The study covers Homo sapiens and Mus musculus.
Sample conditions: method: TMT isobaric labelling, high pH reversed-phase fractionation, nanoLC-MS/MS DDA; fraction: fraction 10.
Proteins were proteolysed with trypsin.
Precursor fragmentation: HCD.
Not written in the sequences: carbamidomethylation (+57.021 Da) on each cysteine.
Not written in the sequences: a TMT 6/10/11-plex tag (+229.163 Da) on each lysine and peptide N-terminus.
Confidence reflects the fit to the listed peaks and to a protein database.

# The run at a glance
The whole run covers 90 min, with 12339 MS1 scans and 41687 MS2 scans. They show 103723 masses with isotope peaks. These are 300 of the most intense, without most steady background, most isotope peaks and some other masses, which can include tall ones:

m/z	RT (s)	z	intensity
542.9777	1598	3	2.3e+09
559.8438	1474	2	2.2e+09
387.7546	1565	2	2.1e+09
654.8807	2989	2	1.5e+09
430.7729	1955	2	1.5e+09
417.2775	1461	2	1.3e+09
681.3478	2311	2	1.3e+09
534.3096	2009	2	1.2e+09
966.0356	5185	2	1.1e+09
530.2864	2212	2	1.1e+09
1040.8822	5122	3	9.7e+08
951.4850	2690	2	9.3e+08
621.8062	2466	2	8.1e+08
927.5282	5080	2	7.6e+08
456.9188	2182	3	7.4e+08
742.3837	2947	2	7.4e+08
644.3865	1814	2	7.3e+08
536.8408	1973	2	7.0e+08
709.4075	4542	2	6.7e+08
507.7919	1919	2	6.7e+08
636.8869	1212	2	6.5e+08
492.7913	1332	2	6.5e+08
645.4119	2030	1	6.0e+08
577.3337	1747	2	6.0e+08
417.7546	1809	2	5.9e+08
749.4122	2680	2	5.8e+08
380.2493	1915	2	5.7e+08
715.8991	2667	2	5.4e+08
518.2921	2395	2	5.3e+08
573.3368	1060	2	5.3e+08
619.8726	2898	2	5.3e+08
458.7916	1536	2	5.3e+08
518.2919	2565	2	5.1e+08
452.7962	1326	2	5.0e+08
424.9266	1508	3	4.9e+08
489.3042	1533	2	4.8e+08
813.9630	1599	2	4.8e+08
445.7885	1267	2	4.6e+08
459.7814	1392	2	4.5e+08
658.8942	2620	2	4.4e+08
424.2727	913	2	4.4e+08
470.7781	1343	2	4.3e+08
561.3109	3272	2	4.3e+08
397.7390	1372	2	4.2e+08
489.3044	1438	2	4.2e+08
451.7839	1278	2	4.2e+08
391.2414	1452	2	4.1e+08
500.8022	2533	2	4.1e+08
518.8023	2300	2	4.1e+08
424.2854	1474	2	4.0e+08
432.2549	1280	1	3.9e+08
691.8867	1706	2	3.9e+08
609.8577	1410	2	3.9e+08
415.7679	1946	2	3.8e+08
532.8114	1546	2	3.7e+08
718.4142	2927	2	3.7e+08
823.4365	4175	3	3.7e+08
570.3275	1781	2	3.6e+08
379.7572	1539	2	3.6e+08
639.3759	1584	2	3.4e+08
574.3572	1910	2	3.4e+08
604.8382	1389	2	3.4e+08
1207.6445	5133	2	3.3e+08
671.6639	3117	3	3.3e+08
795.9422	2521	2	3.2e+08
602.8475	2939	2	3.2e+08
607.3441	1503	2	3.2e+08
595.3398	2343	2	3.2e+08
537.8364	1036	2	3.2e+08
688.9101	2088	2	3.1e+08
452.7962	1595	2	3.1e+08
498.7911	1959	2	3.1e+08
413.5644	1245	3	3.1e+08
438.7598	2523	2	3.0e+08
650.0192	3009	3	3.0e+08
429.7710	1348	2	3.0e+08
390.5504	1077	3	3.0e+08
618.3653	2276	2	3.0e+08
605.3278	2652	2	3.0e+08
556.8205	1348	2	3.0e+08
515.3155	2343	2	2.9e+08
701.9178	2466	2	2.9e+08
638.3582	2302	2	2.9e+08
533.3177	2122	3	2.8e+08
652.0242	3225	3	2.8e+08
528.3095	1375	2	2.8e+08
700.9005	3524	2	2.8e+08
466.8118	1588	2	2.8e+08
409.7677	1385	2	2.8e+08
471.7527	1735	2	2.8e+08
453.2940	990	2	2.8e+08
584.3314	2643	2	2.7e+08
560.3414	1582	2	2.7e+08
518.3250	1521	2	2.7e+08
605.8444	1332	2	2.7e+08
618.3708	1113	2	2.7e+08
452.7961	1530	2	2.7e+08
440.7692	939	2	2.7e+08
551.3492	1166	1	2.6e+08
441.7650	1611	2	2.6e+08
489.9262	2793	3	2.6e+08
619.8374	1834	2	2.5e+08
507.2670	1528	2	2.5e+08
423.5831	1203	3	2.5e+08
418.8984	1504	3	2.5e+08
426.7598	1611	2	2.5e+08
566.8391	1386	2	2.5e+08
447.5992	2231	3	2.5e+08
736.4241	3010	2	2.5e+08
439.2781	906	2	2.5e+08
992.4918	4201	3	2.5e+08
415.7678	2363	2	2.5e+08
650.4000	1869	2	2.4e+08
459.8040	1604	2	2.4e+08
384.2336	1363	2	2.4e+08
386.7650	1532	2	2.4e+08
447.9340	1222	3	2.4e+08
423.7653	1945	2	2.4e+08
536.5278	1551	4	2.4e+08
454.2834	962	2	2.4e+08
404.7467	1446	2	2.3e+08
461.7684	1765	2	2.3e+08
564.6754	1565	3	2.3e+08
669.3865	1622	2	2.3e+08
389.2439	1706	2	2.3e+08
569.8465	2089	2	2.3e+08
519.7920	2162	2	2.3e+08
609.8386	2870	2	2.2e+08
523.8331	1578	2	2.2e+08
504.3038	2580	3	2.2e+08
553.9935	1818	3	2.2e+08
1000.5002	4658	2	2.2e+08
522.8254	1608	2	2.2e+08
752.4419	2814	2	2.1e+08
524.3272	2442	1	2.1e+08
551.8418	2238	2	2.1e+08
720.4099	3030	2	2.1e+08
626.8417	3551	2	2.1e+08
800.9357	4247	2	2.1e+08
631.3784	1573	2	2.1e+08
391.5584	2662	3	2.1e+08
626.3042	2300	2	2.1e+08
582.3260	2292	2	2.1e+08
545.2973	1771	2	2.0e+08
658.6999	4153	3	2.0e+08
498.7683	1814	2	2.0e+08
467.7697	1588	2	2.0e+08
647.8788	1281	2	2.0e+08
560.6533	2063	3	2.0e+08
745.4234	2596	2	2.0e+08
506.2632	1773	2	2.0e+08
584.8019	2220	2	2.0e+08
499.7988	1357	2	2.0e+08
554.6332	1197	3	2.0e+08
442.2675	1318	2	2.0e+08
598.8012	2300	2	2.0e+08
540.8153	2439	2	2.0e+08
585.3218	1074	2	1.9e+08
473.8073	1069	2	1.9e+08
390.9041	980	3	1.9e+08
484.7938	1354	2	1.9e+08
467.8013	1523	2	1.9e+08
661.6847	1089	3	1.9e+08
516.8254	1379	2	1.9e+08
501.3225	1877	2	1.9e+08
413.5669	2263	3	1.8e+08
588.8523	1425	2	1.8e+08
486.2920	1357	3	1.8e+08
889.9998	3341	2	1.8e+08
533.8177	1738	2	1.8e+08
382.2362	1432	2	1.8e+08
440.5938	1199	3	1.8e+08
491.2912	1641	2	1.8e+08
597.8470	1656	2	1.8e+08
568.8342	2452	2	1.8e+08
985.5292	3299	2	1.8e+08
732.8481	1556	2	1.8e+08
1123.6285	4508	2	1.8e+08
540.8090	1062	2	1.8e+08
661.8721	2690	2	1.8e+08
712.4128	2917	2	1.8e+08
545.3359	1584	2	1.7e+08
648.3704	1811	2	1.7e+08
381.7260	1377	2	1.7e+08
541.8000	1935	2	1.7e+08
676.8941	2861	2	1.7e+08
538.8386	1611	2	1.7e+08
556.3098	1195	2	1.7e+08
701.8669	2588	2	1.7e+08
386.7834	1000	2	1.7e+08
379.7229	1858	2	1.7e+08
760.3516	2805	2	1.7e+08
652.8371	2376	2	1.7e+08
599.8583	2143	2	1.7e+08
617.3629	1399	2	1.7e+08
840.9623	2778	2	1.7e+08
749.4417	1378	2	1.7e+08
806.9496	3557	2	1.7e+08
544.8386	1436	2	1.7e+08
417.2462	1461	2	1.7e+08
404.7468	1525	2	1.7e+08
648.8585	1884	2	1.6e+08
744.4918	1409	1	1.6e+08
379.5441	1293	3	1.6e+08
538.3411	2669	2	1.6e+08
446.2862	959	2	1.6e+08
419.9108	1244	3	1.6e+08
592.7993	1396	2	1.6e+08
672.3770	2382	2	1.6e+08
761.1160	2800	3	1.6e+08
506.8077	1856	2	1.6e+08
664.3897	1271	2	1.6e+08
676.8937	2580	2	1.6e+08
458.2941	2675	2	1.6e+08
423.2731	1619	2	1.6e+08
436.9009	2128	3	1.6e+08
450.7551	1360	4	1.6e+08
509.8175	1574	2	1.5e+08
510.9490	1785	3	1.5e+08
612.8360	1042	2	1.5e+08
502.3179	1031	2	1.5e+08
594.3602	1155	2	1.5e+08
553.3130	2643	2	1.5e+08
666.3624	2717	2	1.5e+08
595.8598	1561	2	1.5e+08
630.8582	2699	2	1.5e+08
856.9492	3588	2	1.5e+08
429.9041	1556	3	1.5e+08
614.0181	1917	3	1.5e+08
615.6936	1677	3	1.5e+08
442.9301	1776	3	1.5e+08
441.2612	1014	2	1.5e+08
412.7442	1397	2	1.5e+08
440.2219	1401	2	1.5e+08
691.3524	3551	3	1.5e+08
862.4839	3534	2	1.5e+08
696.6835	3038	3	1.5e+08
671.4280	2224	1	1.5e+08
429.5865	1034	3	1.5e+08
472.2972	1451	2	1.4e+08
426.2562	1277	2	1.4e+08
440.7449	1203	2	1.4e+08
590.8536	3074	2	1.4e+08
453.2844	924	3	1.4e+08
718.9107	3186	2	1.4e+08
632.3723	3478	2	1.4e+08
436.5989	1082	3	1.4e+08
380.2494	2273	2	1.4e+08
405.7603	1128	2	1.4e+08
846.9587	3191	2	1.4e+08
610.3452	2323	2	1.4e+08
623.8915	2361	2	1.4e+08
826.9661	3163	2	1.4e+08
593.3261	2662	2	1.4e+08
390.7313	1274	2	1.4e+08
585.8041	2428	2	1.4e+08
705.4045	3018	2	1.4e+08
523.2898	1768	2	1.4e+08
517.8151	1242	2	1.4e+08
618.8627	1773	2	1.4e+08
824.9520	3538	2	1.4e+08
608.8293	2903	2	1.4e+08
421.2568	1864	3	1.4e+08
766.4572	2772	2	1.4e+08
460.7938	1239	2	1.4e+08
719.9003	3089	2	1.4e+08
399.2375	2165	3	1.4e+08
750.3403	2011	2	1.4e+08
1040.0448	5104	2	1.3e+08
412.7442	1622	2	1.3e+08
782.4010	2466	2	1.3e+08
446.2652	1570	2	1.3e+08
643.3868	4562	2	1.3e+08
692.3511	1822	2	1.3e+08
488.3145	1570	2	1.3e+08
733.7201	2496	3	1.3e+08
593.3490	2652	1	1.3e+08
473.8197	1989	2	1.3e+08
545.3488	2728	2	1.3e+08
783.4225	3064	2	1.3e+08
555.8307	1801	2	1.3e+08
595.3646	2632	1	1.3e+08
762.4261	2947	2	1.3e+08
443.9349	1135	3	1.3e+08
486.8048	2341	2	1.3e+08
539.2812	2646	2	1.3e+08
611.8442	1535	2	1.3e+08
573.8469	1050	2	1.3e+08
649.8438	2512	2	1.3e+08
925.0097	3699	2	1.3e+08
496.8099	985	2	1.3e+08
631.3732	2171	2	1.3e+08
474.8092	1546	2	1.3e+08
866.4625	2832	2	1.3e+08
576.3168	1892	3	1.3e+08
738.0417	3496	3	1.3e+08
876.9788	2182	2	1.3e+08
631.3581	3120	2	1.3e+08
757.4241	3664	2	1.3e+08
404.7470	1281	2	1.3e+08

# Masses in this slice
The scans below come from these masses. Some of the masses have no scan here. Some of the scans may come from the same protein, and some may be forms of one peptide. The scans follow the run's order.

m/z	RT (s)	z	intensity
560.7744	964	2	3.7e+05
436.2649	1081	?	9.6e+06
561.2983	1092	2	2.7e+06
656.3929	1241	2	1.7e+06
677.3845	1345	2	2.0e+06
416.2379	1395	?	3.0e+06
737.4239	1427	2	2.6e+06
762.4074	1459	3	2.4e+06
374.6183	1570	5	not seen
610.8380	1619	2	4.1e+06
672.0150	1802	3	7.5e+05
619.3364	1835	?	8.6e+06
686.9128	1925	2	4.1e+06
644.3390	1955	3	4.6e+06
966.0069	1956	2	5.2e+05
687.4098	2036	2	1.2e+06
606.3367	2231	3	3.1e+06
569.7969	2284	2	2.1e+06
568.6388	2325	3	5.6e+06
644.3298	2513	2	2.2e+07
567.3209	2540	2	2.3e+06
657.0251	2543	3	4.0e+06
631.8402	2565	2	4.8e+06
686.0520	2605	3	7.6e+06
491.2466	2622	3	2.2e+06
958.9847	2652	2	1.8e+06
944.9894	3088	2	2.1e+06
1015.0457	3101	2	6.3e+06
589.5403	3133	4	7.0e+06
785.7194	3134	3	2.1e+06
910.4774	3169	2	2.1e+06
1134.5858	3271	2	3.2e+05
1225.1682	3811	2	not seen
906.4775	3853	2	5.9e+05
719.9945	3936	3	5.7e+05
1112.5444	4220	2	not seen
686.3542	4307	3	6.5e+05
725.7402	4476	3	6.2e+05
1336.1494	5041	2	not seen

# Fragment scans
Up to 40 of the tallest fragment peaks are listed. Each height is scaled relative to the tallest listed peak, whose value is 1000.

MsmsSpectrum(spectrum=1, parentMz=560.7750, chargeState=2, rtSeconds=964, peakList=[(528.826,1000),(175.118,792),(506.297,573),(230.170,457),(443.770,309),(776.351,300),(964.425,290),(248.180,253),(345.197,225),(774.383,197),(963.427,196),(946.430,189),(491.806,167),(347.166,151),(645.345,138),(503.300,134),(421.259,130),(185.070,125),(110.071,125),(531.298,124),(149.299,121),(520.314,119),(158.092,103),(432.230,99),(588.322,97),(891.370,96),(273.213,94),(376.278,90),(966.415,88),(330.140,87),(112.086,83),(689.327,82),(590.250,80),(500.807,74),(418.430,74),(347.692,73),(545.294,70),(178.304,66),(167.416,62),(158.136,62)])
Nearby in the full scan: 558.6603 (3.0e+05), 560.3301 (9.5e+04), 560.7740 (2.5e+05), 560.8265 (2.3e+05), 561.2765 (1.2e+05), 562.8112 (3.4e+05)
Identified fragments: [(175.118, "y1"), (347.166, "y3"), (590.250, "y6"), (689.327, "y7"), (776.351, "y8"), (345.197, "b1"), (432.230, "b2"), (531.298, "b3"), (588.322, "b4"), (645.345, "b5"), (774.383, "b6"), (946.430, "b8"), (158.092, "y1-17"), (330.140, "y3-17"), (503.300, "a3"), (112.086, "Imm-R-17"), (230.170, "cleaved tag")]
Peptide: DSVGGEGDR [firm, 99%]

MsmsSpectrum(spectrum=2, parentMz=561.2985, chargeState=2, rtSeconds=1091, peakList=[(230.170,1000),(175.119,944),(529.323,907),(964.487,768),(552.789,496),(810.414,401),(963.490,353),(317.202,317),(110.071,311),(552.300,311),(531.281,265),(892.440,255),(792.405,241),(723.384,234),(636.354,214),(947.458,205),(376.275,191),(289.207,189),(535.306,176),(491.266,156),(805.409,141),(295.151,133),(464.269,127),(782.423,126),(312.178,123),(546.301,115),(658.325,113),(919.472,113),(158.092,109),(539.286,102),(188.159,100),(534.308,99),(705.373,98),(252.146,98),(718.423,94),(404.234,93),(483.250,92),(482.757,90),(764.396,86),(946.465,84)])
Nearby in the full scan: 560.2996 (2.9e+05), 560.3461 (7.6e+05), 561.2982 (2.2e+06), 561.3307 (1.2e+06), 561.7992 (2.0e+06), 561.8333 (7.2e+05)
Identified fragments: [(175.119, "y1"), (312.178, "y2"), (658.325, "y6"), (317.202, "b1"), (464.269, "b2"), (535.306, "b3"), (636.354, "b4"), (723.384, "b5"), (810.414, "b6"), (158.092, "y1-17"), (295.151, "y2-17"), (705.373, "b5-18"), (792.405, "b6-18"), (289.207, "a1"), (782.423, "a6"), (552.300, "prec-18^2"), (552.789, "prec-17^2"), (110.071, "Imm-H"), (230.170, "cleaved tag")]
Peptide: SFATSSHR [firm, 99%]

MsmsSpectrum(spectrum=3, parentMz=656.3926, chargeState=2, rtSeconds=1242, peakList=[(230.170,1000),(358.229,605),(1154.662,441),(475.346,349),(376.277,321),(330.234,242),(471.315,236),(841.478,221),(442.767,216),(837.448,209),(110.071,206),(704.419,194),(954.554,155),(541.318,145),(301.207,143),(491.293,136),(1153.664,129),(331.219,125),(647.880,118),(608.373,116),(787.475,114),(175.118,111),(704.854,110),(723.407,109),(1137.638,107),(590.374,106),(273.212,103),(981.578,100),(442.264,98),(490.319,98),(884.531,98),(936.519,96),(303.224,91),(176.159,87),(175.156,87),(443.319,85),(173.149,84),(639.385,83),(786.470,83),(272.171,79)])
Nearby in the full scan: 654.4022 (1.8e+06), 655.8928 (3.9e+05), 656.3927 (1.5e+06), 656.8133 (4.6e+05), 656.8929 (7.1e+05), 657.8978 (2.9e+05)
Identified fragments: [(376.277, "y1"), (475.346, "y2"), (590.374, "y3"), (704.419, "y4"), (841.478, "y5"), (954.554, "y6"), (358.229, "b1"), (471.315, "b2"), (608.373, "b3"), (837.448, "b5"), (936.519, "b6"), (330.234, "a1"), (443.319, "a2"), (647.880, "prec-17^2"), (110.071, "Imm-H"), (230.170, "cleaved tag")]
Peptide: QIHNDVK [firm, 99%]

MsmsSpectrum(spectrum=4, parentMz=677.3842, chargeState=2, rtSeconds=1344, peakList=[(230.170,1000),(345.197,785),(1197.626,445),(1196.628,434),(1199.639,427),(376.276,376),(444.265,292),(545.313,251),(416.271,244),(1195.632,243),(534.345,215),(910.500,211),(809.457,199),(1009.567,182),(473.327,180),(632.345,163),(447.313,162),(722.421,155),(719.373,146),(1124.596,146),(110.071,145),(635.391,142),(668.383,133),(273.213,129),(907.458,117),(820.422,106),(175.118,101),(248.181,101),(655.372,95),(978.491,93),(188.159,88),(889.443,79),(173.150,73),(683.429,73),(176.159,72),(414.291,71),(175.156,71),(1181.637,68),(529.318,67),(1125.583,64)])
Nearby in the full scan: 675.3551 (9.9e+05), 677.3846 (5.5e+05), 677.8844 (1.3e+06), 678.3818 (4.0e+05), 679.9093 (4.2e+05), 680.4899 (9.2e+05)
Identified fragments: [(376.276, "y1"), (447.313, "y2"), (534.345, "y3"), (635.391, "y4"), (722.421, "y5"), (809.457, "y6"), (910.500, "y7"), (1009.567, "y8"), (345.197, "b1"), (444.265, "b2"), (545.313, "b3"), (632.345, "b4"), (719.373, "b5"), (820.422, "b6"), (907.458, "b7"), (978.491, "b8"), (889.443, "b7-18"), (416.271, "a2"), (668.383, "prec-18^2"), (230.170, "cleaved tag")]
Peptide: DVTSSTSAK [firm, 99%]

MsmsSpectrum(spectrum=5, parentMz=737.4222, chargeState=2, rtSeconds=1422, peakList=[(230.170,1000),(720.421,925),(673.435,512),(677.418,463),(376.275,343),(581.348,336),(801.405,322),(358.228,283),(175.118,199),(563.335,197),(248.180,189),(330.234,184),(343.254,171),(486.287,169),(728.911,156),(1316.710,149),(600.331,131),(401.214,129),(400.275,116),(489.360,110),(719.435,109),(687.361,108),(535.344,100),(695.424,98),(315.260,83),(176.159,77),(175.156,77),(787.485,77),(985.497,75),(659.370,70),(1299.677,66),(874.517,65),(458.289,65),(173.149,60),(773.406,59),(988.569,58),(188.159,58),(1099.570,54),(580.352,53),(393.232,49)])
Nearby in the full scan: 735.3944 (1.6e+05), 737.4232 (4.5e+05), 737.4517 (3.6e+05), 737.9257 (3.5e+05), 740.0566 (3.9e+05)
Identified fragments: [(376.275, "y1"), (489.360, "y2"), (787.485, "y5"), (874.517, "y6"), (988.569, "y7"), (358.228, "b1"), (486.287, "b2"), (600.331, "b3"), (687.361, "b4"), (801.405, "b5"), (985.497, "b7"), (330.234, "a1"), (458.289, "a2"), (659.370, "a4"), (773.406, "a5"), (728.911, "prec-17^2"), (230.170, "cleaved tag")]
Peptide: QQNSNPSLK [firm, 99%]

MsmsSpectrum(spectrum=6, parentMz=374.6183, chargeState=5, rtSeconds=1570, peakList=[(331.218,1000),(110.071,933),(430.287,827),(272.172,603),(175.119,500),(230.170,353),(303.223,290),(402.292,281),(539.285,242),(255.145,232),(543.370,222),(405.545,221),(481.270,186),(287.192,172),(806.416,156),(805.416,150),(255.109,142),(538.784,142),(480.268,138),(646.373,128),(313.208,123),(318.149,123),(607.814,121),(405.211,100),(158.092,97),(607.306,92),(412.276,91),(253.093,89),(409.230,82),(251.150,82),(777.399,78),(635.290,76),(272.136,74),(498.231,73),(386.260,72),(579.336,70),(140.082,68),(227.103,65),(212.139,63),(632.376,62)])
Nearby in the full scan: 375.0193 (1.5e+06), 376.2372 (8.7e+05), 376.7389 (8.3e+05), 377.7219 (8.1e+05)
Identified fragments: [(175.119, "y1"), (272.172, "y2"), (409.230, "y3"), (480.268, "y4"), (579.336, "y5"), (481.270, "y8^2"), (538.784, "y9^2"), (405.211, "y10^3"), (331.218, "b1"), (430.287, "b2"), (543.370, "b3"), (158.092, "y1-17"), (255.145, "y2-17"), (412.276, "b2-18"), (303.223, "a1"), (402.292, "a2"), (227.103, "PE internal"), (251.150, "LH internal"), (253.093, "HD internal"), (272.136, "DR internal"), (498.231, "DRPE internal"), (110.071, "Imm-H"), (230.170, "cleaved tag")]
Peptide: TVILHDRPEVAHPR [firm, 99%]

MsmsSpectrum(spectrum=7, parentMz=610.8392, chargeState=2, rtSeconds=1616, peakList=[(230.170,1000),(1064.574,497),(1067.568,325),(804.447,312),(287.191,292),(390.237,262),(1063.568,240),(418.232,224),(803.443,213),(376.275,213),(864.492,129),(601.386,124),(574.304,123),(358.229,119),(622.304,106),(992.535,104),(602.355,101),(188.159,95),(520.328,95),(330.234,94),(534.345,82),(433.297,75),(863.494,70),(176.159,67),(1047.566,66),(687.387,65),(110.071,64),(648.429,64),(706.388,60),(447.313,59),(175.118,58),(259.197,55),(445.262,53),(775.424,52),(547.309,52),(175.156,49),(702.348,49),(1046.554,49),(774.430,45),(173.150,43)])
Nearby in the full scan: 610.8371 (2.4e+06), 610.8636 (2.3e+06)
Identified fragments: [(376.275, "y1"), (433.297, "y2"), (520.328, "y3"), (706.388, "y5"), (803.443, "y6"), (287.191, "b1"), (418.232, "b2"), (259.197, "a1"), (390.237, "a2"), (230.170, "cleaved tag")]
Peptide: GMPGESGK [good, 90%]

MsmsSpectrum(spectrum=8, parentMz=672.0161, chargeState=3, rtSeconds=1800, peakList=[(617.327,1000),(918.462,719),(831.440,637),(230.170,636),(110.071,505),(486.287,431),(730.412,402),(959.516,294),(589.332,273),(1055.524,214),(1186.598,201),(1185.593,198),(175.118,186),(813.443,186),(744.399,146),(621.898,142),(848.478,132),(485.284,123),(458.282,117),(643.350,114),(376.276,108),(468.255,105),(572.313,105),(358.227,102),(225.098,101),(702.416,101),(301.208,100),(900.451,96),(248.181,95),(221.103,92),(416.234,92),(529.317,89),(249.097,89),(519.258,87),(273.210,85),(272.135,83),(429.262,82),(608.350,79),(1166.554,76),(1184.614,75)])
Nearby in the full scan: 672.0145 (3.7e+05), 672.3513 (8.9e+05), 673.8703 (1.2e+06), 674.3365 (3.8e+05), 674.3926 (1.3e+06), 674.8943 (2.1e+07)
Identified fragments: [(175.118, "y1"), (485.284, "y4"), (572.313, "y5"), (643.350, "y6"), (744.399, "y7"), (918.462, "y9"), (1055.524, "y10"), (301.208, "b1"), (358.227, "b2"), (429.262, "b3"), (486.287, "b4"), (617.327, "b5"), (730.412, "b6"), (959.516, "b8"), (272.135, "y2-17"), (468.255, "y4-17"), (900.451, "y9-18"), (519.258, "y10-18^2"), (1166.554, "y11-17"), (813.443, "b7-18"), (273.210, "a1"), (589.332, "a5"), (702.416, "a6"), (225.098, "HS internal"), (110.071, "Imm-H"), (230.170, "cleaved tag")]
Peptide: AGAGMITQHSSTASPVNR [firm, 99%]

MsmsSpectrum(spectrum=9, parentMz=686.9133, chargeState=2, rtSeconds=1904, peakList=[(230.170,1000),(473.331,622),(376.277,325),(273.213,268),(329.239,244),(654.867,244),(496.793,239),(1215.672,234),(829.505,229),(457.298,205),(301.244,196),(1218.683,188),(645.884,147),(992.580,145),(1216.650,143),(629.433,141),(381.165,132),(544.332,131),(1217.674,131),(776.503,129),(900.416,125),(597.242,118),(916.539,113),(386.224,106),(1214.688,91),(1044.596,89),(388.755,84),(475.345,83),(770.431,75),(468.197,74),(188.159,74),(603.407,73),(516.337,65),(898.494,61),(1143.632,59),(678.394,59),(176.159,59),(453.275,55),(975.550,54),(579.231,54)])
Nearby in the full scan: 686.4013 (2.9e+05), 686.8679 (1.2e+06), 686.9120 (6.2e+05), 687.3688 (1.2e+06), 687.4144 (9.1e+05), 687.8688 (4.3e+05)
Identified fragments: [(376.277, "y1"), (475.345, "y2"), (603.407, "y3"), (829.505, "y5"), (916.539, "y6"), (1044.596, "y7"), (329.239, "b1"), (457.298, "b2"), (544.332, "b3"), (770.431, "b5"), (898.494, "b6"), (301.244, "a1"), (516.337, "a3"), (678.394, "prec-17^2"), (230.170, "cleaved tag")]
Peptide: VQSPEQVK [firm, 99%]

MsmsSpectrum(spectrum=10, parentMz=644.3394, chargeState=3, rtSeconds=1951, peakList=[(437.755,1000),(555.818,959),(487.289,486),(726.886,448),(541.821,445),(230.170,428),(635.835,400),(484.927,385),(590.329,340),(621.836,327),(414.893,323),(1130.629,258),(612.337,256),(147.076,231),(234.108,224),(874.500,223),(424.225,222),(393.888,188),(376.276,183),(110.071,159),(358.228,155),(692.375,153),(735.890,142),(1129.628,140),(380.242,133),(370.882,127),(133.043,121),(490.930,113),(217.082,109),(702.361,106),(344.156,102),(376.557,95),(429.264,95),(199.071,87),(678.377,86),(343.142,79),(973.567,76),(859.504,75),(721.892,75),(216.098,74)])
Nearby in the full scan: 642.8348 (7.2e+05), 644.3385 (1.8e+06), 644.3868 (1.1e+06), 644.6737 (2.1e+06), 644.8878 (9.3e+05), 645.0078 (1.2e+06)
Identified fragments: [(147.076, "y1"), (234.108, "y2"), (380.242, "b3^2"), (874.500, "b4"), (437.755, "b4^2"), (973.567, "b5"), (487.289, "b5^2"), (555.818, "b6^2"), (635.835, "b7^2"), (692.375, "b8^2"), (735.890, "b9^2"), (216.098, "y2-18"), (217.082, "y2-17"), (344.156, "y3-18"), (726.886, "b9-18^2"), (110.071, "Imm-H"), (133.043, "Imm-C(cam)"), (230.170, "cleaved tag")]
Peptide: GKDDVHCLSVQSQ [firm, 99%]

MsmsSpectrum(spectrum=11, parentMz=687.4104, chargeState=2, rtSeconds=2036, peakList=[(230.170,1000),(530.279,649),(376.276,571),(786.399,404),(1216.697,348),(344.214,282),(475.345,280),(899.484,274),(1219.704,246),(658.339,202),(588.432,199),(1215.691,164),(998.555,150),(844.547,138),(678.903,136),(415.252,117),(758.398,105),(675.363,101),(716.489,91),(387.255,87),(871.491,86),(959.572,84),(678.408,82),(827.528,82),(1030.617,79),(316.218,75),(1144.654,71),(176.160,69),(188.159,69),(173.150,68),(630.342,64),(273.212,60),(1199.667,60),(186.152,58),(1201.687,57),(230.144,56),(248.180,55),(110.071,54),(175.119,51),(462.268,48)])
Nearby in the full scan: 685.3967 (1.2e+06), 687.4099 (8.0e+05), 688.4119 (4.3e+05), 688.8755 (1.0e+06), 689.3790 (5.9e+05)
Identified fragments: [(376.276, "y1"), (475.345, "y2"), (588.432, "y3"), (716.489, "y4"), (844.547, "y5"), (959.572, "y6"), (1030.617, "y7"), (344.214, "b1"), (415.252, "b2"), (530.279, "b3"), (658.339, "b4"), (786.399, "b5"), (899.484, "b6"), (998.555, "b7"), (827.528, "y5-17"), (316.218, "a1"), (387.255, "a2"), (630.342, "a4"), (758.398, "a5"), (871.491, "a6"), (678.408, "prec-18^2"), (678.903, "prec-17^2"), (230.170, "cleaved tag")]
Peptide: NADQQLVK [firm, 99%]

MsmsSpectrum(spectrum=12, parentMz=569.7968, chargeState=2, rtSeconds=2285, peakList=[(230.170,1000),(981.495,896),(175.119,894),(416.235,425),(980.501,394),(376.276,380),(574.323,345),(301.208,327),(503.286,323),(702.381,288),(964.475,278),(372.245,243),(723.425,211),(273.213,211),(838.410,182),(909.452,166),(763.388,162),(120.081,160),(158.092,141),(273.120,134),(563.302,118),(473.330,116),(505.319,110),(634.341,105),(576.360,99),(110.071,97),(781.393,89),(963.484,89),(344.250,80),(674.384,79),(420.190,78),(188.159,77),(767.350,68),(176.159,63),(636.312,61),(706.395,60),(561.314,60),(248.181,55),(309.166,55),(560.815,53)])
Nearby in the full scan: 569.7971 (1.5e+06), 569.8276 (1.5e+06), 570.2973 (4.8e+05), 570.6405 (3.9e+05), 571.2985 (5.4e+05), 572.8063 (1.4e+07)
Identified fragments: [(175.119, "y1"), (636.312, "y5"), (767.350, "y6"), (301.208, "b1"), (372.245, "b2"), (503.286, "b3"), (574.323, "b4"), (702.381, "b5"), (964.475, "b7"), (158.092, "y1-17"), (273.120, "y2-17"), (420.190, "y3-17"), (273.213, "a1"), (344.250, "a2"), (674.384, "a5"), (120.081, "Imm-F"), (230.170, "cleaved tag")]
Peptide: AAMAQFDR [firm, 99%]

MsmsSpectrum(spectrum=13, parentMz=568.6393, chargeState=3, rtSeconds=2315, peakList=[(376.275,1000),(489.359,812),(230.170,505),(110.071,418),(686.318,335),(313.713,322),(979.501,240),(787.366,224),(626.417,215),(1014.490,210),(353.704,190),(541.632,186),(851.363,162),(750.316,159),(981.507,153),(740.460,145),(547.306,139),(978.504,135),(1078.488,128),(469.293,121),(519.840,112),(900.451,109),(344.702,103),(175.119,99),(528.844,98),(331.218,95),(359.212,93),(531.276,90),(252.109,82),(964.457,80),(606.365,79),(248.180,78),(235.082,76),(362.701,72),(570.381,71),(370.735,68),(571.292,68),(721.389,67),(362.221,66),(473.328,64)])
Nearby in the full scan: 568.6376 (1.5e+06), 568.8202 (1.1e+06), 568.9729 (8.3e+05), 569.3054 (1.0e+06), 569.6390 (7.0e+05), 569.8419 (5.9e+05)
Identified fragments: [(376.275, "y1"), (489.359, "y2"), (626.417, "y3"), (313.713, "y3^2"), (740.460, "y4"), (370.735, "y4^2"), (359.212, "b1"), (750.316, "b4"), (851.363, "b5"), (964.457, "b6"), (1078.488, "b7"), (362.221, "y4-17^2"), (571.292, "b3-64"), (686.318, "b4-64"), (787.366, "b5-64"), (900.451, "b6-64"), (1014.490, "b7-64"), (331.218, "a1"), (547.306, "prec-64^3"), (252.109, "NH internal"), (110.071, "Imm-H"), (230.170, "cleaved tag")]
Peptide: EM(ox)EDTLNHLK [firm, 99%]

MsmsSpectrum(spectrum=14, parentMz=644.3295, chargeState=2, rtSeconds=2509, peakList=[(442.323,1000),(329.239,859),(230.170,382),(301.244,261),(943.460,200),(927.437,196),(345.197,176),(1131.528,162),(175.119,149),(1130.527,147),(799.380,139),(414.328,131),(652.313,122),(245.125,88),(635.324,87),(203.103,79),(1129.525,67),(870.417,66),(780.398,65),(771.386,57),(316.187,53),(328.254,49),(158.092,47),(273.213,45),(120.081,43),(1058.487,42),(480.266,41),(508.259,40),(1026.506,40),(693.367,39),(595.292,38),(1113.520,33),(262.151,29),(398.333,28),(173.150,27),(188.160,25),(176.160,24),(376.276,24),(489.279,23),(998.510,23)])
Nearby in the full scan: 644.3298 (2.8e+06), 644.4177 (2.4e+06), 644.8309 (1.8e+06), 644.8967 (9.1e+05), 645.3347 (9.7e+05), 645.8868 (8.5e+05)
Identified fragments: [(175.119, "y1"), (262.151, "y2"), (489.279, "y5"), (693.367, "y7"), (780.398, "y8"), (943.460, "y9"), (345.197, "b1"), (508.259, "b2"), (595.292, "b3"), (652.313, "b4"), (799.380, "b5"), (870.417, "b6"), (927.437, "b7"), (1026.506, "b8"), (158.092, "y1-17"), (245.125, "y2-17"), (480.266, "a2"), (771.386, "a5"), (998.510, "a8"), (635.324, "prec-18^2"), (120.081, "Imm-F"), (230.170, "cleaved tag")]
Peptide: DYSGFAGVSR [firm, 99%]

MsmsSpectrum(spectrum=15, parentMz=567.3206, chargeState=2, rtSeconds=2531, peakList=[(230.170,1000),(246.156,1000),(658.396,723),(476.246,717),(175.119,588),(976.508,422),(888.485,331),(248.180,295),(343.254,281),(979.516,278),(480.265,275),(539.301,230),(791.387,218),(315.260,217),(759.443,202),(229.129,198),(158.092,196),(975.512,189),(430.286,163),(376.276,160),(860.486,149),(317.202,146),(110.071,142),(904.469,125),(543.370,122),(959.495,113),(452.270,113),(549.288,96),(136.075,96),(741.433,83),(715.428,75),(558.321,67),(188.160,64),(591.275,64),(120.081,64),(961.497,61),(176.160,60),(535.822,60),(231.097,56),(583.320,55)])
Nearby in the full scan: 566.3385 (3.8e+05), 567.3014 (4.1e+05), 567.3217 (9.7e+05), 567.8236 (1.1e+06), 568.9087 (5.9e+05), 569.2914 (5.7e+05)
Identified fragments: [(175.119, "y1"), (246.156, "y2"), (476.246, "y4"), (591.275, "y5"), (791.387, "y7"), (343.254, "b1"), (430.286, "b2"), (543.370, "b3"), (658.396, "b4"), (759.443, "b5"), (888.485, "b6"), (158.092, "y1-17"), (229.129, "y2-17"), (741.433, "b5-18"), (315.260, "a1"), (860.486, "a6"), (558.321, "prec-18^2"), (231.097, "TE internal"), (230.170, "cleaved tag")]
Peptide: LSLDTEAR [firm, 99%]

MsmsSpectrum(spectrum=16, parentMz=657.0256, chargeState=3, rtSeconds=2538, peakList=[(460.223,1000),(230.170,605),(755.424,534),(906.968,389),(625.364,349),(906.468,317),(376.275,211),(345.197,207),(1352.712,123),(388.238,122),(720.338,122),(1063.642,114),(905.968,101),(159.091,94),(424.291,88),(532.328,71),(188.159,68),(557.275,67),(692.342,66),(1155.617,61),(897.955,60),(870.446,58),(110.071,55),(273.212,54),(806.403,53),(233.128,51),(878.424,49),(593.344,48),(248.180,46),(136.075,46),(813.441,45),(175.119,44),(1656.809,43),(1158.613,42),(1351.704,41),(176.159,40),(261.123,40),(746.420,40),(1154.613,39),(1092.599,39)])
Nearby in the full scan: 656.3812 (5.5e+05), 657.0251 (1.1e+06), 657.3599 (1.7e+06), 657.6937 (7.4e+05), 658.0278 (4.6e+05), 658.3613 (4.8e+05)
Identified fragments: [(376.275, "y1"), (424.291, "y3^2"), (1063.642, "y5"), (532.328, "y5^2"), (625.364, "y6^2"), (755.424, "y8^2"), (345.197, "b1"), (460.223, "b2"), (557.275, "b3"), (720.338, "b4"), (746.420, "y8-18^2"), (692.342, "a4"), (233.128, "PY-28 internal"), (261.123, "PY internal"), (136.075, "Imm-Y"), (159.091, "Imm-W"), (230.170, "cleaved tag")]
Peptide: DDPYWSENKK [firm, 99%]

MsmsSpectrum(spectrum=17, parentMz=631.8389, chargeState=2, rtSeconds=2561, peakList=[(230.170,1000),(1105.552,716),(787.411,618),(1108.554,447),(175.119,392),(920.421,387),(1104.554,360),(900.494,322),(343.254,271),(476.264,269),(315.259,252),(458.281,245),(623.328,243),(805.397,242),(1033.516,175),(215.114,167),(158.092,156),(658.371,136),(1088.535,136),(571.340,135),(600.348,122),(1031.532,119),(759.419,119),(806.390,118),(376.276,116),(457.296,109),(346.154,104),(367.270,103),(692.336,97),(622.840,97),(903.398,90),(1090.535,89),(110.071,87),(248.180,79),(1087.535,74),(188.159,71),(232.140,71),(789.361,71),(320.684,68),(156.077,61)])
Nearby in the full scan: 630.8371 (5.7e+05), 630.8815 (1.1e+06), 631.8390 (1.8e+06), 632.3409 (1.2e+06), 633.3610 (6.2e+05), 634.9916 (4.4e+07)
Identified fragments: [(175.119, "y1"), (232.140, "y2"), (476.264, "y4"), (692.336, "y6"), (806.390, "y7"), (920.421, "y8"), (343.254, "b1"), (457.296, "b2"), (571.340, "b3"), (658.371, "b4"), (787.411, "b5"), (900.494, "b6"), (1031.532, "b7"), (158.092, "y1-17"), (215.114, "y2-17"), (346.154, "y3-17"), (789.361, "y7-17"), (903.398, "y8-17"), (315.259, "a1"), (759.419, "a5"), (622.840, "prec-18^2"), (623.328, "prec-17^2"), (230.170, "cleaved tag")]
Peptide: LNNSELMGR [firm, 99%]

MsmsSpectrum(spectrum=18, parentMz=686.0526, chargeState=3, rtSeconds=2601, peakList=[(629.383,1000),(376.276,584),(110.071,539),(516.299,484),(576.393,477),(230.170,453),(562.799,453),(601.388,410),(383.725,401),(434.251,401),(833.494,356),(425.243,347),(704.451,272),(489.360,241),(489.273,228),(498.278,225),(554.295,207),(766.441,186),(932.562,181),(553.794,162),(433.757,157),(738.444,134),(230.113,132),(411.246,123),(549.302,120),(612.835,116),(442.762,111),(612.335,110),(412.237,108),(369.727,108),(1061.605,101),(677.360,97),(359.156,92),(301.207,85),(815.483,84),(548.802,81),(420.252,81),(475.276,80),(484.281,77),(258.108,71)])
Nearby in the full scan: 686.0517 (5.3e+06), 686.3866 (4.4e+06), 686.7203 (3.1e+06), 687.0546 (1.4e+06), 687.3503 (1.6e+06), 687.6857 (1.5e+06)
Identified fragments: [(376.276, "y1"), (489.360, "y2"), (576.393, "y3"), (704.451, "y4"), (833.494, "y5"), (932.562, "y6"), (1061.605, "y7"), (301.207, "b1"), (516.299, "b4"), (629.383, "b5"), (766.441, "b6"), (383.725, "b6^2"), (434.251, "b7^2"), (498.278, "b8^2"), (562.799, "b9^2"), (612.335, "b10^2"), (815.483, "y5-18"), (425.243, "b7-18^2"), (489.273, "b8-18^2"), (553.794, "b9-18^2"), (601.388, "a5"), (738.444, "a6"), (230.113, "TQ internal"), (258.108, "QE internal"), (359.156, "TQE internal"), (110.071, "Imm-H"), (230.170, "cleaved tag"), (554.295, "b9-18^2 iso1"), (612.835, "b10^2 iso1")]
Peptide: ATGGLHTQEVEQSLK [firm, 99%]

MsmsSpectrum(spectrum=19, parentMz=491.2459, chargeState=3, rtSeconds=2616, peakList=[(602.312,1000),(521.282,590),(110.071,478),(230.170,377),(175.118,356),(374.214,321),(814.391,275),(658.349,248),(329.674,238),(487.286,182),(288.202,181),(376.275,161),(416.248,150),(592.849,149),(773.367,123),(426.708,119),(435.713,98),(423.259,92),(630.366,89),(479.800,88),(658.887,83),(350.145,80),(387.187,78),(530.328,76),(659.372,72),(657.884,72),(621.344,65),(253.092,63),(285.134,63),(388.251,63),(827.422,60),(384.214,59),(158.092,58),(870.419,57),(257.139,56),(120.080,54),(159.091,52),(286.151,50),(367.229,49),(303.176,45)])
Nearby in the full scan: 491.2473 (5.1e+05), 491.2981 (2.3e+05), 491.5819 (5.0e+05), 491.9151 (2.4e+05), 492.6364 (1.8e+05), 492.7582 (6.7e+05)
Identified fragments: [(175.118, "y1"), (303.176, "y2"), (374.214, "y3"), (521.282, "y4"), (329.674, "y5^2"), (773.367, "y6"), (387.187, "y6^2"), (870.419, "y7"), (435.713, "y7^2"), (416.248, "b1"), (487.286, "b2"), (602.312, "b3"), (814.391, "b5"), (158.092, "y1-17"), (286.151, "y2-17"), (426.708, "y7-18^2"), (388.251, "a1"), (253.092, "DH internal"), (257.139, "HF-28 internal"), (285.134, "HF internal"), (350.145, "PDH internal"), (110.071, "Imm-H"), (120.080, "Imm-F"), (159.091, "Imm-W"), (230.170, "cleaved tag")]
Peptide: WADPDHFAQR [firm, 99%]

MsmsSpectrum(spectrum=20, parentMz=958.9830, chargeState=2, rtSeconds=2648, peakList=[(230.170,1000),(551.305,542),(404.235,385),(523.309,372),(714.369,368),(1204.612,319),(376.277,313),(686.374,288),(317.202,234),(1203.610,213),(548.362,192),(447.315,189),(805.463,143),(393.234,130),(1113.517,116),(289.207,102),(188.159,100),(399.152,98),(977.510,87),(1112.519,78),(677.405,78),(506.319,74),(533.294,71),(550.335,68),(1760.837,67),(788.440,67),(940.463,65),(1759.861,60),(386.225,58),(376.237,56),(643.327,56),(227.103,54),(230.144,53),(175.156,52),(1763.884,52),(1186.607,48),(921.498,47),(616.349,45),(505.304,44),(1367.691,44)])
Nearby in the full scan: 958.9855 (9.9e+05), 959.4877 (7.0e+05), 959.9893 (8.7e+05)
Identified fragments: [(376.277, "y1"), (447.315, "y2"), (548.362, "y3"), (677.405, "y4"), (805.463, "y5"), (977.510, "y7"), (1203.610, "y9"), (317.202, "b1"), (404.235, "b2"), (551.305, "b3"), (714.369, "b4"), (940.463, "b6"), (1112.519, "b8"), (788.440, "y5-17"), (386.225, "b2-18"), (533.294, "b3-18"), (289.207, "a1"), (376.237, "a2"), (523.309, "a3"), (686.374, "a4"), (227.103, "PE internal"), (399.152, "PEGD internal"), (230.170, "cleaved tag")]
Peptide: SSFYPEGDQETAK [firm, 99%]

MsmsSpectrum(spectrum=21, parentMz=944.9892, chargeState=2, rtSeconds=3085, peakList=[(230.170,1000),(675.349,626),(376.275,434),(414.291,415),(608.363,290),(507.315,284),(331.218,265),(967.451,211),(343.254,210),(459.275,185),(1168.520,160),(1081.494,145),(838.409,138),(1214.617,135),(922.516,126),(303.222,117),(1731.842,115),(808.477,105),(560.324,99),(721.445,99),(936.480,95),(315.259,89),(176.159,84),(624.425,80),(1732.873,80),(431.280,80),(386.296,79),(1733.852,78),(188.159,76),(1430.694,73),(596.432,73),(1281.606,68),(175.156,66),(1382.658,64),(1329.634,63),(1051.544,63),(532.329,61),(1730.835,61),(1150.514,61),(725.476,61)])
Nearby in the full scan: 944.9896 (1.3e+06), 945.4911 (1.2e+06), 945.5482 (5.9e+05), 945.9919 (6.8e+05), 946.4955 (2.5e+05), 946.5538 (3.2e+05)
Identified fragments: [(376.275, "y1"), (507.315, "y2"), (608.363, "y3"), (721.445, "y4"), (808.477, "y5"), (922.516, "y6"), (1214.617, "y8"), (1329.634, "y9"), (1430.694, "y10"), (331.218, "b1"), (459.275, "b2"), (560.324, "b3"), (675.349, "b4"), (838.409, "b5"), (967.451, "b6"), (1081.494, "b7"), (1168.520, "b8"), (1281.606, "b9"), (1382.658, "b10"), (1150.514, "b8-18"), (303.222, "a1"), (431.280, "a2"), (532.329, "a3"), (936.480, "prec-17^2"), (230.170, "cleaved tag")]
Peptide: TQTDYENSLTMK [firm, 99%]

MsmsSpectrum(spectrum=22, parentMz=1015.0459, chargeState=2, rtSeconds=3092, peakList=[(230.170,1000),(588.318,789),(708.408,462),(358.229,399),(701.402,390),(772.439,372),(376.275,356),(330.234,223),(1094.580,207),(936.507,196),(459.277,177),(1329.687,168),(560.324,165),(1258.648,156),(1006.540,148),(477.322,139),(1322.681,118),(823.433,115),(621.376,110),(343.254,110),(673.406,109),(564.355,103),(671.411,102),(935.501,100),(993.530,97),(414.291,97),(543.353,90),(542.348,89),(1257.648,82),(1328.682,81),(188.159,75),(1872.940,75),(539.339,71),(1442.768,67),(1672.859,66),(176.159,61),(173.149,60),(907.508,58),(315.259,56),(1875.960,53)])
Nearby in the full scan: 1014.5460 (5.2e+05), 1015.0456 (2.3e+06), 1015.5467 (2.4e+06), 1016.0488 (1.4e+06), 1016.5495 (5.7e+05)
Identified fragments: [(376.275, "y1"), (477.322, "y2"), (564.355, "y3"), (621.376, "y4"), (708.408, "y5"), (823.433, "y6"), (1094.580, "y9"), (1257.648, "y10"), (1328.682, "y11"), (358.229, "b1"), (459.277, "b2"), (588.318, "b3"), (701.402, "b4"), (772.439, "b5"), (935.501, "b6"), (330.234, "a1"), (560.324, "a3"), (673.406, "a4"), (907.508, "a6"), (1006.540, "prec-17^2"), (230.170, "cleaved tag")]
Peptide: QTEIAYGTLDSGSTK [firm, 99%]

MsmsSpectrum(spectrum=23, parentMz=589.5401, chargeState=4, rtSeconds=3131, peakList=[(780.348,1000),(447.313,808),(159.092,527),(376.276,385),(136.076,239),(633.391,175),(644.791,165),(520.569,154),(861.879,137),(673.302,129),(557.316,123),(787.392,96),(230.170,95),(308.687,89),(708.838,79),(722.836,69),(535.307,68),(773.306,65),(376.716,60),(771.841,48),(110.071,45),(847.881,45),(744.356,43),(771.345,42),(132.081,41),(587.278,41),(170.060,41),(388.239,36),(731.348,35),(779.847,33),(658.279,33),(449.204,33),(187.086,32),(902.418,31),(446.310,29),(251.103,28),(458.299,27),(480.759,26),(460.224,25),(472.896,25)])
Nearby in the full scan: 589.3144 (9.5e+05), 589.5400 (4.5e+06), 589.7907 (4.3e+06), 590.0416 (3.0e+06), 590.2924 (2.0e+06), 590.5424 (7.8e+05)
Identified fragments: [(376.276, "y1"), (447.313, "y2"), (633.391, "y3"), (388.239, "b2"), (535.307, "b3"), (787.392, "b5"), (902.418, "b6"), (587.278, "b8^2"), (644.791, "b9^2"), (673.302, "b10^2"), (449.204, "b10^3"), (722.836, "b11^2"), (780.348, "b12^2"), (520.569, "b12^3"), (861.879, "b13^2"), (308.687, "y3-17^2"), (771.345, "b12-18^2"), (771.841, "b12-17^2"), (110.071, "Imm-H"), (136.076, "Imm-Y"), (159.092, "Imm-W"), (230.170, "cleaved tag")]
Peptide: GTFHDDRDDGVDYWAK [firm, 99%]

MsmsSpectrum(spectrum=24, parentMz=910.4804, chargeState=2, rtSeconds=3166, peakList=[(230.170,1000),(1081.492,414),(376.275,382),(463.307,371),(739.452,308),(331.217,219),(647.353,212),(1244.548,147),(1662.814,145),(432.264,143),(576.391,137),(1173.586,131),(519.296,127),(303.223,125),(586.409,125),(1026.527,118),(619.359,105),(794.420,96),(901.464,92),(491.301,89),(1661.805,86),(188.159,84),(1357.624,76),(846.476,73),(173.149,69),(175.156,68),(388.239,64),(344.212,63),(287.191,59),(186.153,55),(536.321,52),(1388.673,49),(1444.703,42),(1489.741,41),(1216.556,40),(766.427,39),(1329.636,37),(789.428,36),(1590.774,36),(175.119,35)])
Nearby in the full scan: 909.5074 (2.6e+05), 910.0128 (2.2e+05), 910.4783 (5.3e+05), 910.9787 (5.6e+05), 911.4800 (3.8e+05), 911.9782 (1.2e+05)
Identified fragments: [(376.275, "y1"), (463.307, "y2"), (576.391, "y3"), (739.452, "y4"), (1026.527, "y7"), (1173.586, "y8"), (1388.673, "y10"), (1489.741, "y11"), (331.217, "b1"), (432.264, "b2"), (519.296, "b3"), (647.353, "b4"), (794.420, "b5"), (1081.492, "b8"), (1244.548, "b9"), (303.223, "a1"), (491.301, "a3"), (619.359, "a4"), (766.427, "a5"), (1216.556, "a9"), (901.464, "prec-18^2"), (230.170, "cleaved tag")]
Peptide: TTSQFDGDYISK [firm, 99%]

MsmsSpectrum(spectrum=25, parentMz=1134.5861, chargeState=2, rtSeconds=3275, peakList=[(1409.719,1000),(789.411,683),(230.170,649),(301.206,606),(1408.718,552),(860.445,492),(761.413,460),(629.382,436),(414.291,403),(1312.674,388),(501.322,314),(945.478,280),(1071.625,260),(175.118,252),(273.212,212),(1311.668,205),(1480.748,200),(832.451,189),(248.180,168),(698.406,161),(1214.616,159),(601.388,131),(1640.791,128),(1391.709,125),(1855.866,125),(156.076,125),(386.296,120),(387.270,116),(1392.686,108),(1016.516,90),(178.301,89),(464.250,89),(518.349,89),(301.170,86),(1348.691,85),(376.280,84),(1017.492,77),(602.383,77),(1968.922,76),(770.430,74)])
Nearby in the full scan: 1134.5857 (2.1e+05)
Identified fragments: [(175.118, "y1"), (387.270, "y3"), (945.478, "y8"), (1016.516, "y9"), (1214.616, "y11"), (1311.668, "y12"), (1408.718, "y13"), (301.206, "b1"), (414.291, "b2"), (501.322, "b3"), (629.382, "b4"), (789.411, "b5"), (860.445, "b6"), (273.212, "a1"), (386.296, "a2"), (601.388, "a4"), (761.413, "a5"), (832.451, "a6"), (464.250, "PPPTA internal"), (230.170, "cleaved tag")]
Peptide: ALSQCAPPPTAPACTELVR [firm, 99%]

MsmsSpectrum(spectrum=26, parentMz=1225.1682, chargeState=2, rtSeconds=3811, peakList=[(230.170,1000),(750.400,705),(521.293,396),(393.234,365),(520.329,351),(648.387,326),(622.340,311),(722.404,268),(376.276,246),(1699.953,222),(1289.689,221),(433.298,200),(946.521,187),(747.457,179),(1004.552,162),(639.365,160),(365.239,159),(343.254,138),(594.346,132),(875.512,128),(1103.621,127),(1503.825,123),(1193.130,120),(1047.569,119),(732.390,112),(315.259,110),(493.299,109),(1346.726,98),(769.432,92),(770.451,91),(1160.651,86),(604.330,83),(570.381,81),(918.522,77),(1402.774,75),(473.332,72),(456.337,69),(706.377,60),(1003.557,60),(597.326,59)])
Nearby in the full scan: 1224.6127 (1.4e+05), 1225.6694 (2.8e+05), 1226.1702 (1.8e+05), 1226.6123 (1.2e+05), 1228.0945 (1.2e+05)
Identified fragments: [(376.276, "y1"), (433.298, "y2"), (520.329, "y3"), (648.387, "y4"), (747.457, "y5"), (875.512, "y6"), (1004.552, "y7"), (1103.621, "y8"), (1289.689, "y10"), (1402.774, "y11"), (1503.825, "y12"), (1699.953, "y14"), (393.234, "b1"), (521.293, "b2"), (622.340, "b3"), (750.400, "b4"), (946.521, "b6"), (1047.569, "b7"), (1160.651, "b8"), (1346.726, "b10"), (604.330, "b3-18"), (732.390, "b4-18"), (365.239, "a1"), (493.299, "a2"), (594.346, "a3"), (722.404, "a4"), (918.522, "a6"), (597.326, "PVTLGE internal"), (230.170, "cleaved tag")]
Peptide: YQTQPVTLGEVEQVQSGK [firm, 99%]

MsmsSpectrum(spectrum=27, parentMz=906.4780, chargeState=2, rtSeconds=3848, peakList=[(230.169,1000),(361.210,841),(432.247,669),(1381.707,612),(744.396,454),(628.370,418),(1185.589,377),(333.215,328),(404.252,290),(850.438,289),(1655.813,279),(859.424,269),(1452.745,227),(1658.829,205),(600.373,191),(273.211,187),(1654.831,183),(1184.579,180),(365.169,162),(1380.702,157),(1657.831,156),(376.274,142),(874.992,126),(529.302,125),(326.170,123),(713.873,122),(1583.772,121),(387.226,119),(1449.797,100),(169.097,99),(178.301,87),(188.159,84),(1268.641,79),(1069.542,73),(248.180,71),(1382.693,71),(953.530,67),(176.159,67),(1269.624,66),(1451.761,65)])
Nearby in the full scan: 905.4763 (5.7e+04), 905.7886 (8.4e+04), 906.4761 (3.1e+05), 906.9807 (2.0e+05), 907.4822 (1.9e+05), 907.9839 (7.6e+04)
Identified fragments: [(387.226, "y4"), (744.396, "y7"), (859.424, "y8"), (1184.579, "y11"), (1380.702, "y13"), (1451.761, "y14"), (361.210, "b1"), (432.247, "b2"), (529.302, "b3"), (628.370, "b4"), (953.530, "b7"), (1269.624, "b10"), (1069.542, "y10-18"), (333.215, "a1"), (404.252, "a2"), (600.373, "a4"), (169.097, "AP internal"), (326.170, "PLD internal"), (230.169, "cleaved tag")]
Peptide: MAPVPLDDSNRPASL [firm, 99%]

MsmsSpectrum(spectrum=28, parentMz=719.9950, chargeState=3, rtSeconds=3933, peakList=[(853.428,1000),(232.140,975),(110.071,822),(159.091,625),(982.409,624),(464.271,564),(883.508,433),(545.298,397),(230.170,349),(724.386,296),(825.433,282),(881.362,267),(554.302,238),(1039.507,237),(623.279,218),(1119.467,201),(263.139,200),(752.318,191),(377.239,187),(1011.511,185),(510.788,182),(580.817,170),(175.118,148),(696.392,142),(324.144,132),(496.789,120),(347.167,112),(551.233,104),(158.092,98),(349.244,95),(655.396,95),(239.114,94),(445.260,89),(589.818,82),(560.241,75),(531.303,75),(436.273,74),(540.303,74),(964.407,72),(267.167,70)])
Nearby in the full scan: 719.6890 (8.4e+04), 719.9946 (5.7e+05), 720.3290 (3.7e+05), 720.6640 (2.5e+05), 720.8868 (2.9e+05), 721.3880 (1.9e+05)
Identified fragments: [(175.118, "y1"), (232.140, "y2"), (347.167, "y3"), (623.279, "y5"), (752.318, "y6"), (881.362, "y7"), (982.409, "y8"), (1119.467, "y9"), (560.241, "y9^2"), (377.239, "b1"), (464.271, "b2"), (724.386, "b4"), (853.428, "b5"), (1039.507, "b6"), (158.092, "y1-17"), (964.407, "y8-18"), (551.233, "y9-18^2"), (349.244, "a1"), (436.273, "a2"), (696.392, "a4"), (825.433, "a5"), (1011.511, "a6"), (239.114, "HT internal"), (324.144, "WH internal"), (110.071, "Imm-H"), (159.091, "Imm-W"), (230.170, "cleaved tag")]
Peptide: FSPYEWHTEEFEDGR [firm, 99%]

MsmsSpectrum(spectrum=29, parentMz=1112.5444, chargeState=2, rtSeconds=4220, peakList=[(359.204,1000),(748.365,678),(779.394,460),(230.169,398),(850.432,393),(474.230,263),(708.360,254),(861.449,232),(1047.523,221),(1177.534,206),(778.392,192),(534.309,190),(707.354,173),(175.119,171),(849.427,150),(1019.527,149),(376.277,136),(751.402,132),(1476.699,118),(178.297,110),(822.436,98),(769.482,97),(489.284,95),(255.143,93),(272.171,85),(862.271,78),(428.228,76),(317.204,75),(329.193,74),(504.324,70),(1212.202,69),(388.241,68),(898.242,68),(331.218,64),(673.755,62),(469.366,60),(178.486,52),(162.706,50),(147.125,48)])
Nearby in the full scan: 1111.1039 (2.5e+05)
Identified fragments: [(175.119, "y1"), (272.171, "y2"), (359.204, "y3"), (474.230, "y4"), (1177.534, "y11"), (1476.699, "y13"), (317.204, "b1"), (388.241, "b2"), (489.284, "b3"), (748.365, "b6"), (861.449, "b7"), (1047.523, "b8"), (255.143, "y2-17"), (1019.527, "a8"), (230.169, "cleaved tag")]
Peptide: SATSGDIWPGLSAYDN(deam)SPR [good, 90%]

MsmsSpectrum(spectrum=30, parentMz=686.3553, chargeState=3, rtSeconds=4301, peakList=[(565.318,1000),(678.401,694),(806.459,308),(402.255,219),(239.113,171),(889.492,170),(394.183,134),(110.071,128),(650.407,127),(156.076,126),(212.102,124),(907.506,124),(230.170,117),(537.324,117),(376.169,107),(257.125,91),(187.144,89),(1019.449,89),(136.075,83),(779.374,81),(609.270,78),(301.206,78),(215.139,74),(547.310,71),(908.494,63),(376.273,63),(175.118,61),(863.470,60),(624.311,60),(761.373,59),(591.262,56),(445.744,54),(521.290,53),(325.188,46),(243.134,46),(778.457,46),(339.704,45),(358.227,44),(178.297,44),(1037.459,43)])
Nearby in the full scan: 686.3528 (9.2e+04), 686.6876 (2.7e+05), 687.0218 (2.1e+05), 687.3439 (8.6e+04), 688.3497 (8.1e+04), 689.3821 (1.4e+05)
Identified fragments: [(156.076, "y1"), (257.125, "y2"), (394.183, "y3"), (609.270, "y5"), (779.374, "y7"), (1037.459, "y9"), (301.206, "b1"), (402.255, "b2"), (565.318, "b3"), (678.401, "b4"), (806.459, "b5"), (907.506, "b6"), (239.113, "y2-18"), (376.169, "y3-18"), (591.262, "y5-18"), (761.373, "y7-18"), (1019.449, "y9-18"), (547.310, "b3-18"), (889.492, "b6-18"), (537.324, "a3"), (650.407, "a4"), (187.144, "TI-28 internal"), (215.139, "TI internal"), (243.134, "IE internal"), (110.071, "Imm-H"), (136.075, "Imm-Y"), (230.170, "cleaved tag")]
Peptide: ATYIQTIEEGINTHTH [firm, 99%]

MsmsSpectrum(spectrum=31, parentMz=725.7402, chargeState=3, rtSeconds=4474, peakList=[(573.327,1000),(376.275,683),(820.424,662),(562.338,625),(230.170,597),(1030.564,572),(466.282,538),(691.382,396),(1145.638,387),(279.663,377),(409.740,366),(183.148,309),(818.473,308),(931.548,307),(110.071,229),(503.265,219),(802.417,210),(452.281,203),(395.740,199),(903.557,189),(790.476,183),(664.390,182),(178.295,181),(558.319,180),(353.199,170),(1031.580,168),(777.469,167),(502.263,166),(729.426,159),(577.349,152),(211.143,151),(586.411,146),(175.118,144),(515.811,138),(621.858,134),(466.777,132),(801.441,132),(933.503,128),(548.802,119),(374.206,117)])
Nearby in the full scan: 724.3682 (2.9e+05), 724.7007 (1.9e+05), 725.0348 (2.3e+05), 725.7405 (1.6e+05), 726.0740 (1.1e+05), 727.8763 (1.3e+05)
Identified fragments: [(376.275, "y1"), (562.338, "y3"), (691.382, "y4"), (820.424, "y5"), (933.503, "y6"), (1030.564, "y7"), (558.319, "b3"), (279.663, "b3^2"), (353.199, "b4^2"), (818.473, "b5"), (409.740, "b5^2"), (931.548, "b6"), (466.282, "b6^2"), (515.811, "b7^2"), (1145.638, "b8"), (573.327, "b8^2"), (621.858, "b9^2"), (802.417, "y5-18"), (801.441, "b5-17"), (790.476, "a5"), (903.557, "a6"), (183.148, "PI-28 internal"), (211.143, "PI internal"), (230.170, "cleaved tag")]
Peptide: RGDFLIVDPIEEGEK [firm, 99%]

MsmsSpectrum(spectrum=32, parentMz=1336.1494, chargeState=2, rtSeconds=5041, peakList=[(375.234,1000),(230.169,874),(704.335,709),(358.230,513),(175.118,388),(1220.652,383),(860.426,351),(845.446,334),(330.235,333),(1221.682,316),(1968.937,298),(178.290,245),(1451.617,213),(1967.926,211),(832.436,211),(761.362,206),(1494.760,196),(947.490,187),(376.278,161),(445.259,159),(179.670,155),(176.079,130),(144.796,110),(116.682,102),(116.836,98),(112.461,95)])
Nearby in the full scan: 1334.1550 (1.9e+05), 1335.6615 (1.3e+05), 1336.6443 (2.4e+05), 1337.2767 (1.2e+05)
Identified fragments: [(175.118, "y1"), (375.234, "y3"), (845.446, "y8"), (1220.652, "y11"), (1967.926, "y19"), (358.230, "b1"), (445.259, "b2"), (704.335, "b5"), (761.362, "b6"), (860.426, "b7"), (1451.617, "b13"), (330.235, "a1"), (832.436, "a7"), (230.169, "cleaved tag"), (1968.937, "y19 iso1")]
Peptide: QSSGDGVSCAASDYLVGQVADSLR [good, 90%]

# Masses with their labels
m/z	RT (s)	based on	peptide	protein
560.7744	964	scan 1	DSVGGEGDR	Slc33a1
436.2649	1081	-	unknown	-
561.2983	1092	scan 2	SFATSSHR	Bclaf1
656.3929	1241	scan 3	QIHNDVK	Cog6
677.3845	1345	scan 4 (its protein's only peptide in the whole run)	DVTSSTSAK	UPF0688 protein C1orf174 homolog (Q80WR5) (rests on one peptide)
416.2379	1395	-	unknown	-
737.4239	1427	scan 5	QQNSNPSLK	Rbm34
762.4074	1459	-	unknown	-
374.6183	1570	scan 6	TVILHDRPEVAHPR	Sltm
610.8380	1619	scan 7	GMPGESGK	Svil
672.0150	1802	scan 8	AGAGMITQHSSTASPVNR	Sltm
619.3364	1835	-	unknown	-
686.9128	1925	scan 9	VQSPEQVK	Bclaf1
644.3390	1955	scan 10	GKDDVHCLSVQSQ	Igfbp3
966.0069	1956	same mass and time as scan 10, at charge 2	GKDDVHCLSVQSQ	Igfbp3
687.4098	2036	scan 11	NADQQLVK	Pcid2
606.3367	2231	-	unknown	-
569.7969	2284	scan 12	AAMAQFDR	Cog6
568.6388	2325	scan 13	EM(ox)EDTLNHLK	Igfbp3
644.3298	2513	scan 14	DYSGFAGVSR	Bclaf1
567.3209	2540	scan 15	LSLDTEAR	Sltm
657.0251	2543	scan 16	DDPYWSENKK	Sltm
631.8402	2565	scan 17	LNNSELMGR	Rbm34
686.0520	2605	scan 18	ATGGLHTQEVEQSLK	Svil
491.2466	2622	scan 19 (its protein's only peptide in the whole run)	WADPDHFAQR	Ext1 (rests on one peptide)
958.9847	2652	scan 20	SSFYPEGDQETAK	Bclaf1
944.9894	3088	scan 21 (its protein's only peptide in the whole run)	TQTDYENSLTMK	Ano6 (rests on one peptide)
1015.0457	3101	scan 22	QTEIAYGTLDSGSTK	Gria2 (or a close relative)
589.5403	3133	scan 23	GTFHDDRDDGVDYWAK	a variant or close relative of Bclaf1
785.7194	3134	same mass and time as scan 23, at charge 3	GTFHDDRDDGVDYWAK	a variant or close relative of Bclaf1
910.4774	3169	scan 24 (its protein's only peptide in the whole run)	TTSQFDGDYISK	Suco (rests on one peptide)
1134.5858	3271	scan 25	ALSQCAPPPTAPACTELVR	Igfbp3
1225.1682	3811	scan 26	YQTQPVTLGEVEQVQSGK	Svil
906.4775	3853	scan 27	MAPVPLDDSNRPASL	Bclaf1
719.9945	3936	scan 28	FSPYEWHTEEFEDGR	Gria2
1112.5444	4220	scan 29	SATSGDIWPGLSAYDN(deam)SPR	Bclaf1
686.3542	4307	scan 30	ATYIQTIEEGINTHTH	Svil
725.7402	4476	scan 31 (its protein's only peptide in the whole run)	RGDFLIVDPIEEGEK	Eif1ad (rests on one peptide)
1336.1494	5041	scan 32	QSSGDGVSCAASDYLVGQVADSLR	Rbm34

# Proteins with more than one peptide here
- Scans 2, 9, 14, 20, 23, 27 and 29: 7 peptides of Bcl-2-associated transcription factor 1 (Bclaf1, Q8K019) or of its close relatives.
- Scans 3 and 12: 2 peptides of Conserved oligomeric Golgi complex subunit 6 (Cog6, Q8R3I3). These scans cover residues 191-197 and 580-587 of its 657 residues.
- Scans 5, 17 and 32: 3 peptides of RNA-binding protein 34 (Rbm34, Q8C5L7). These scans cover residues 18-41, 351-359 and 374-382 of its 442 residues.
- Scans 6, 8, 15 and 16: 4 peptides of SAFB-like transcription modulator (Sltm, Q8CH25). These scans cover residues 736-753, 852-865 and 986-1003 of its 1031 residues.
- Scans 7, 18, 26 and 30: 4 peptides of Supervillin (Svil, Q8K4L3). These scans cover residues 809-826, 899-906, 1112-1126 and 1469-1484 of its 2170 residues.
- Scans 10, 13 and 25: 3 peptides of Insulin-like growth factor-binding protein 3 (Igfbp3, P47878). These scans cover residues 47-65, 217-226 and 280-292 of its 292 residues.
- Scans 22 and 28: 2 peptides of Glutamate receptor 2 (Gria2, P23819). These scans cover residues 567-581 and 663-677 of its 883 residues. 1 of the peptides could also come from a close relative.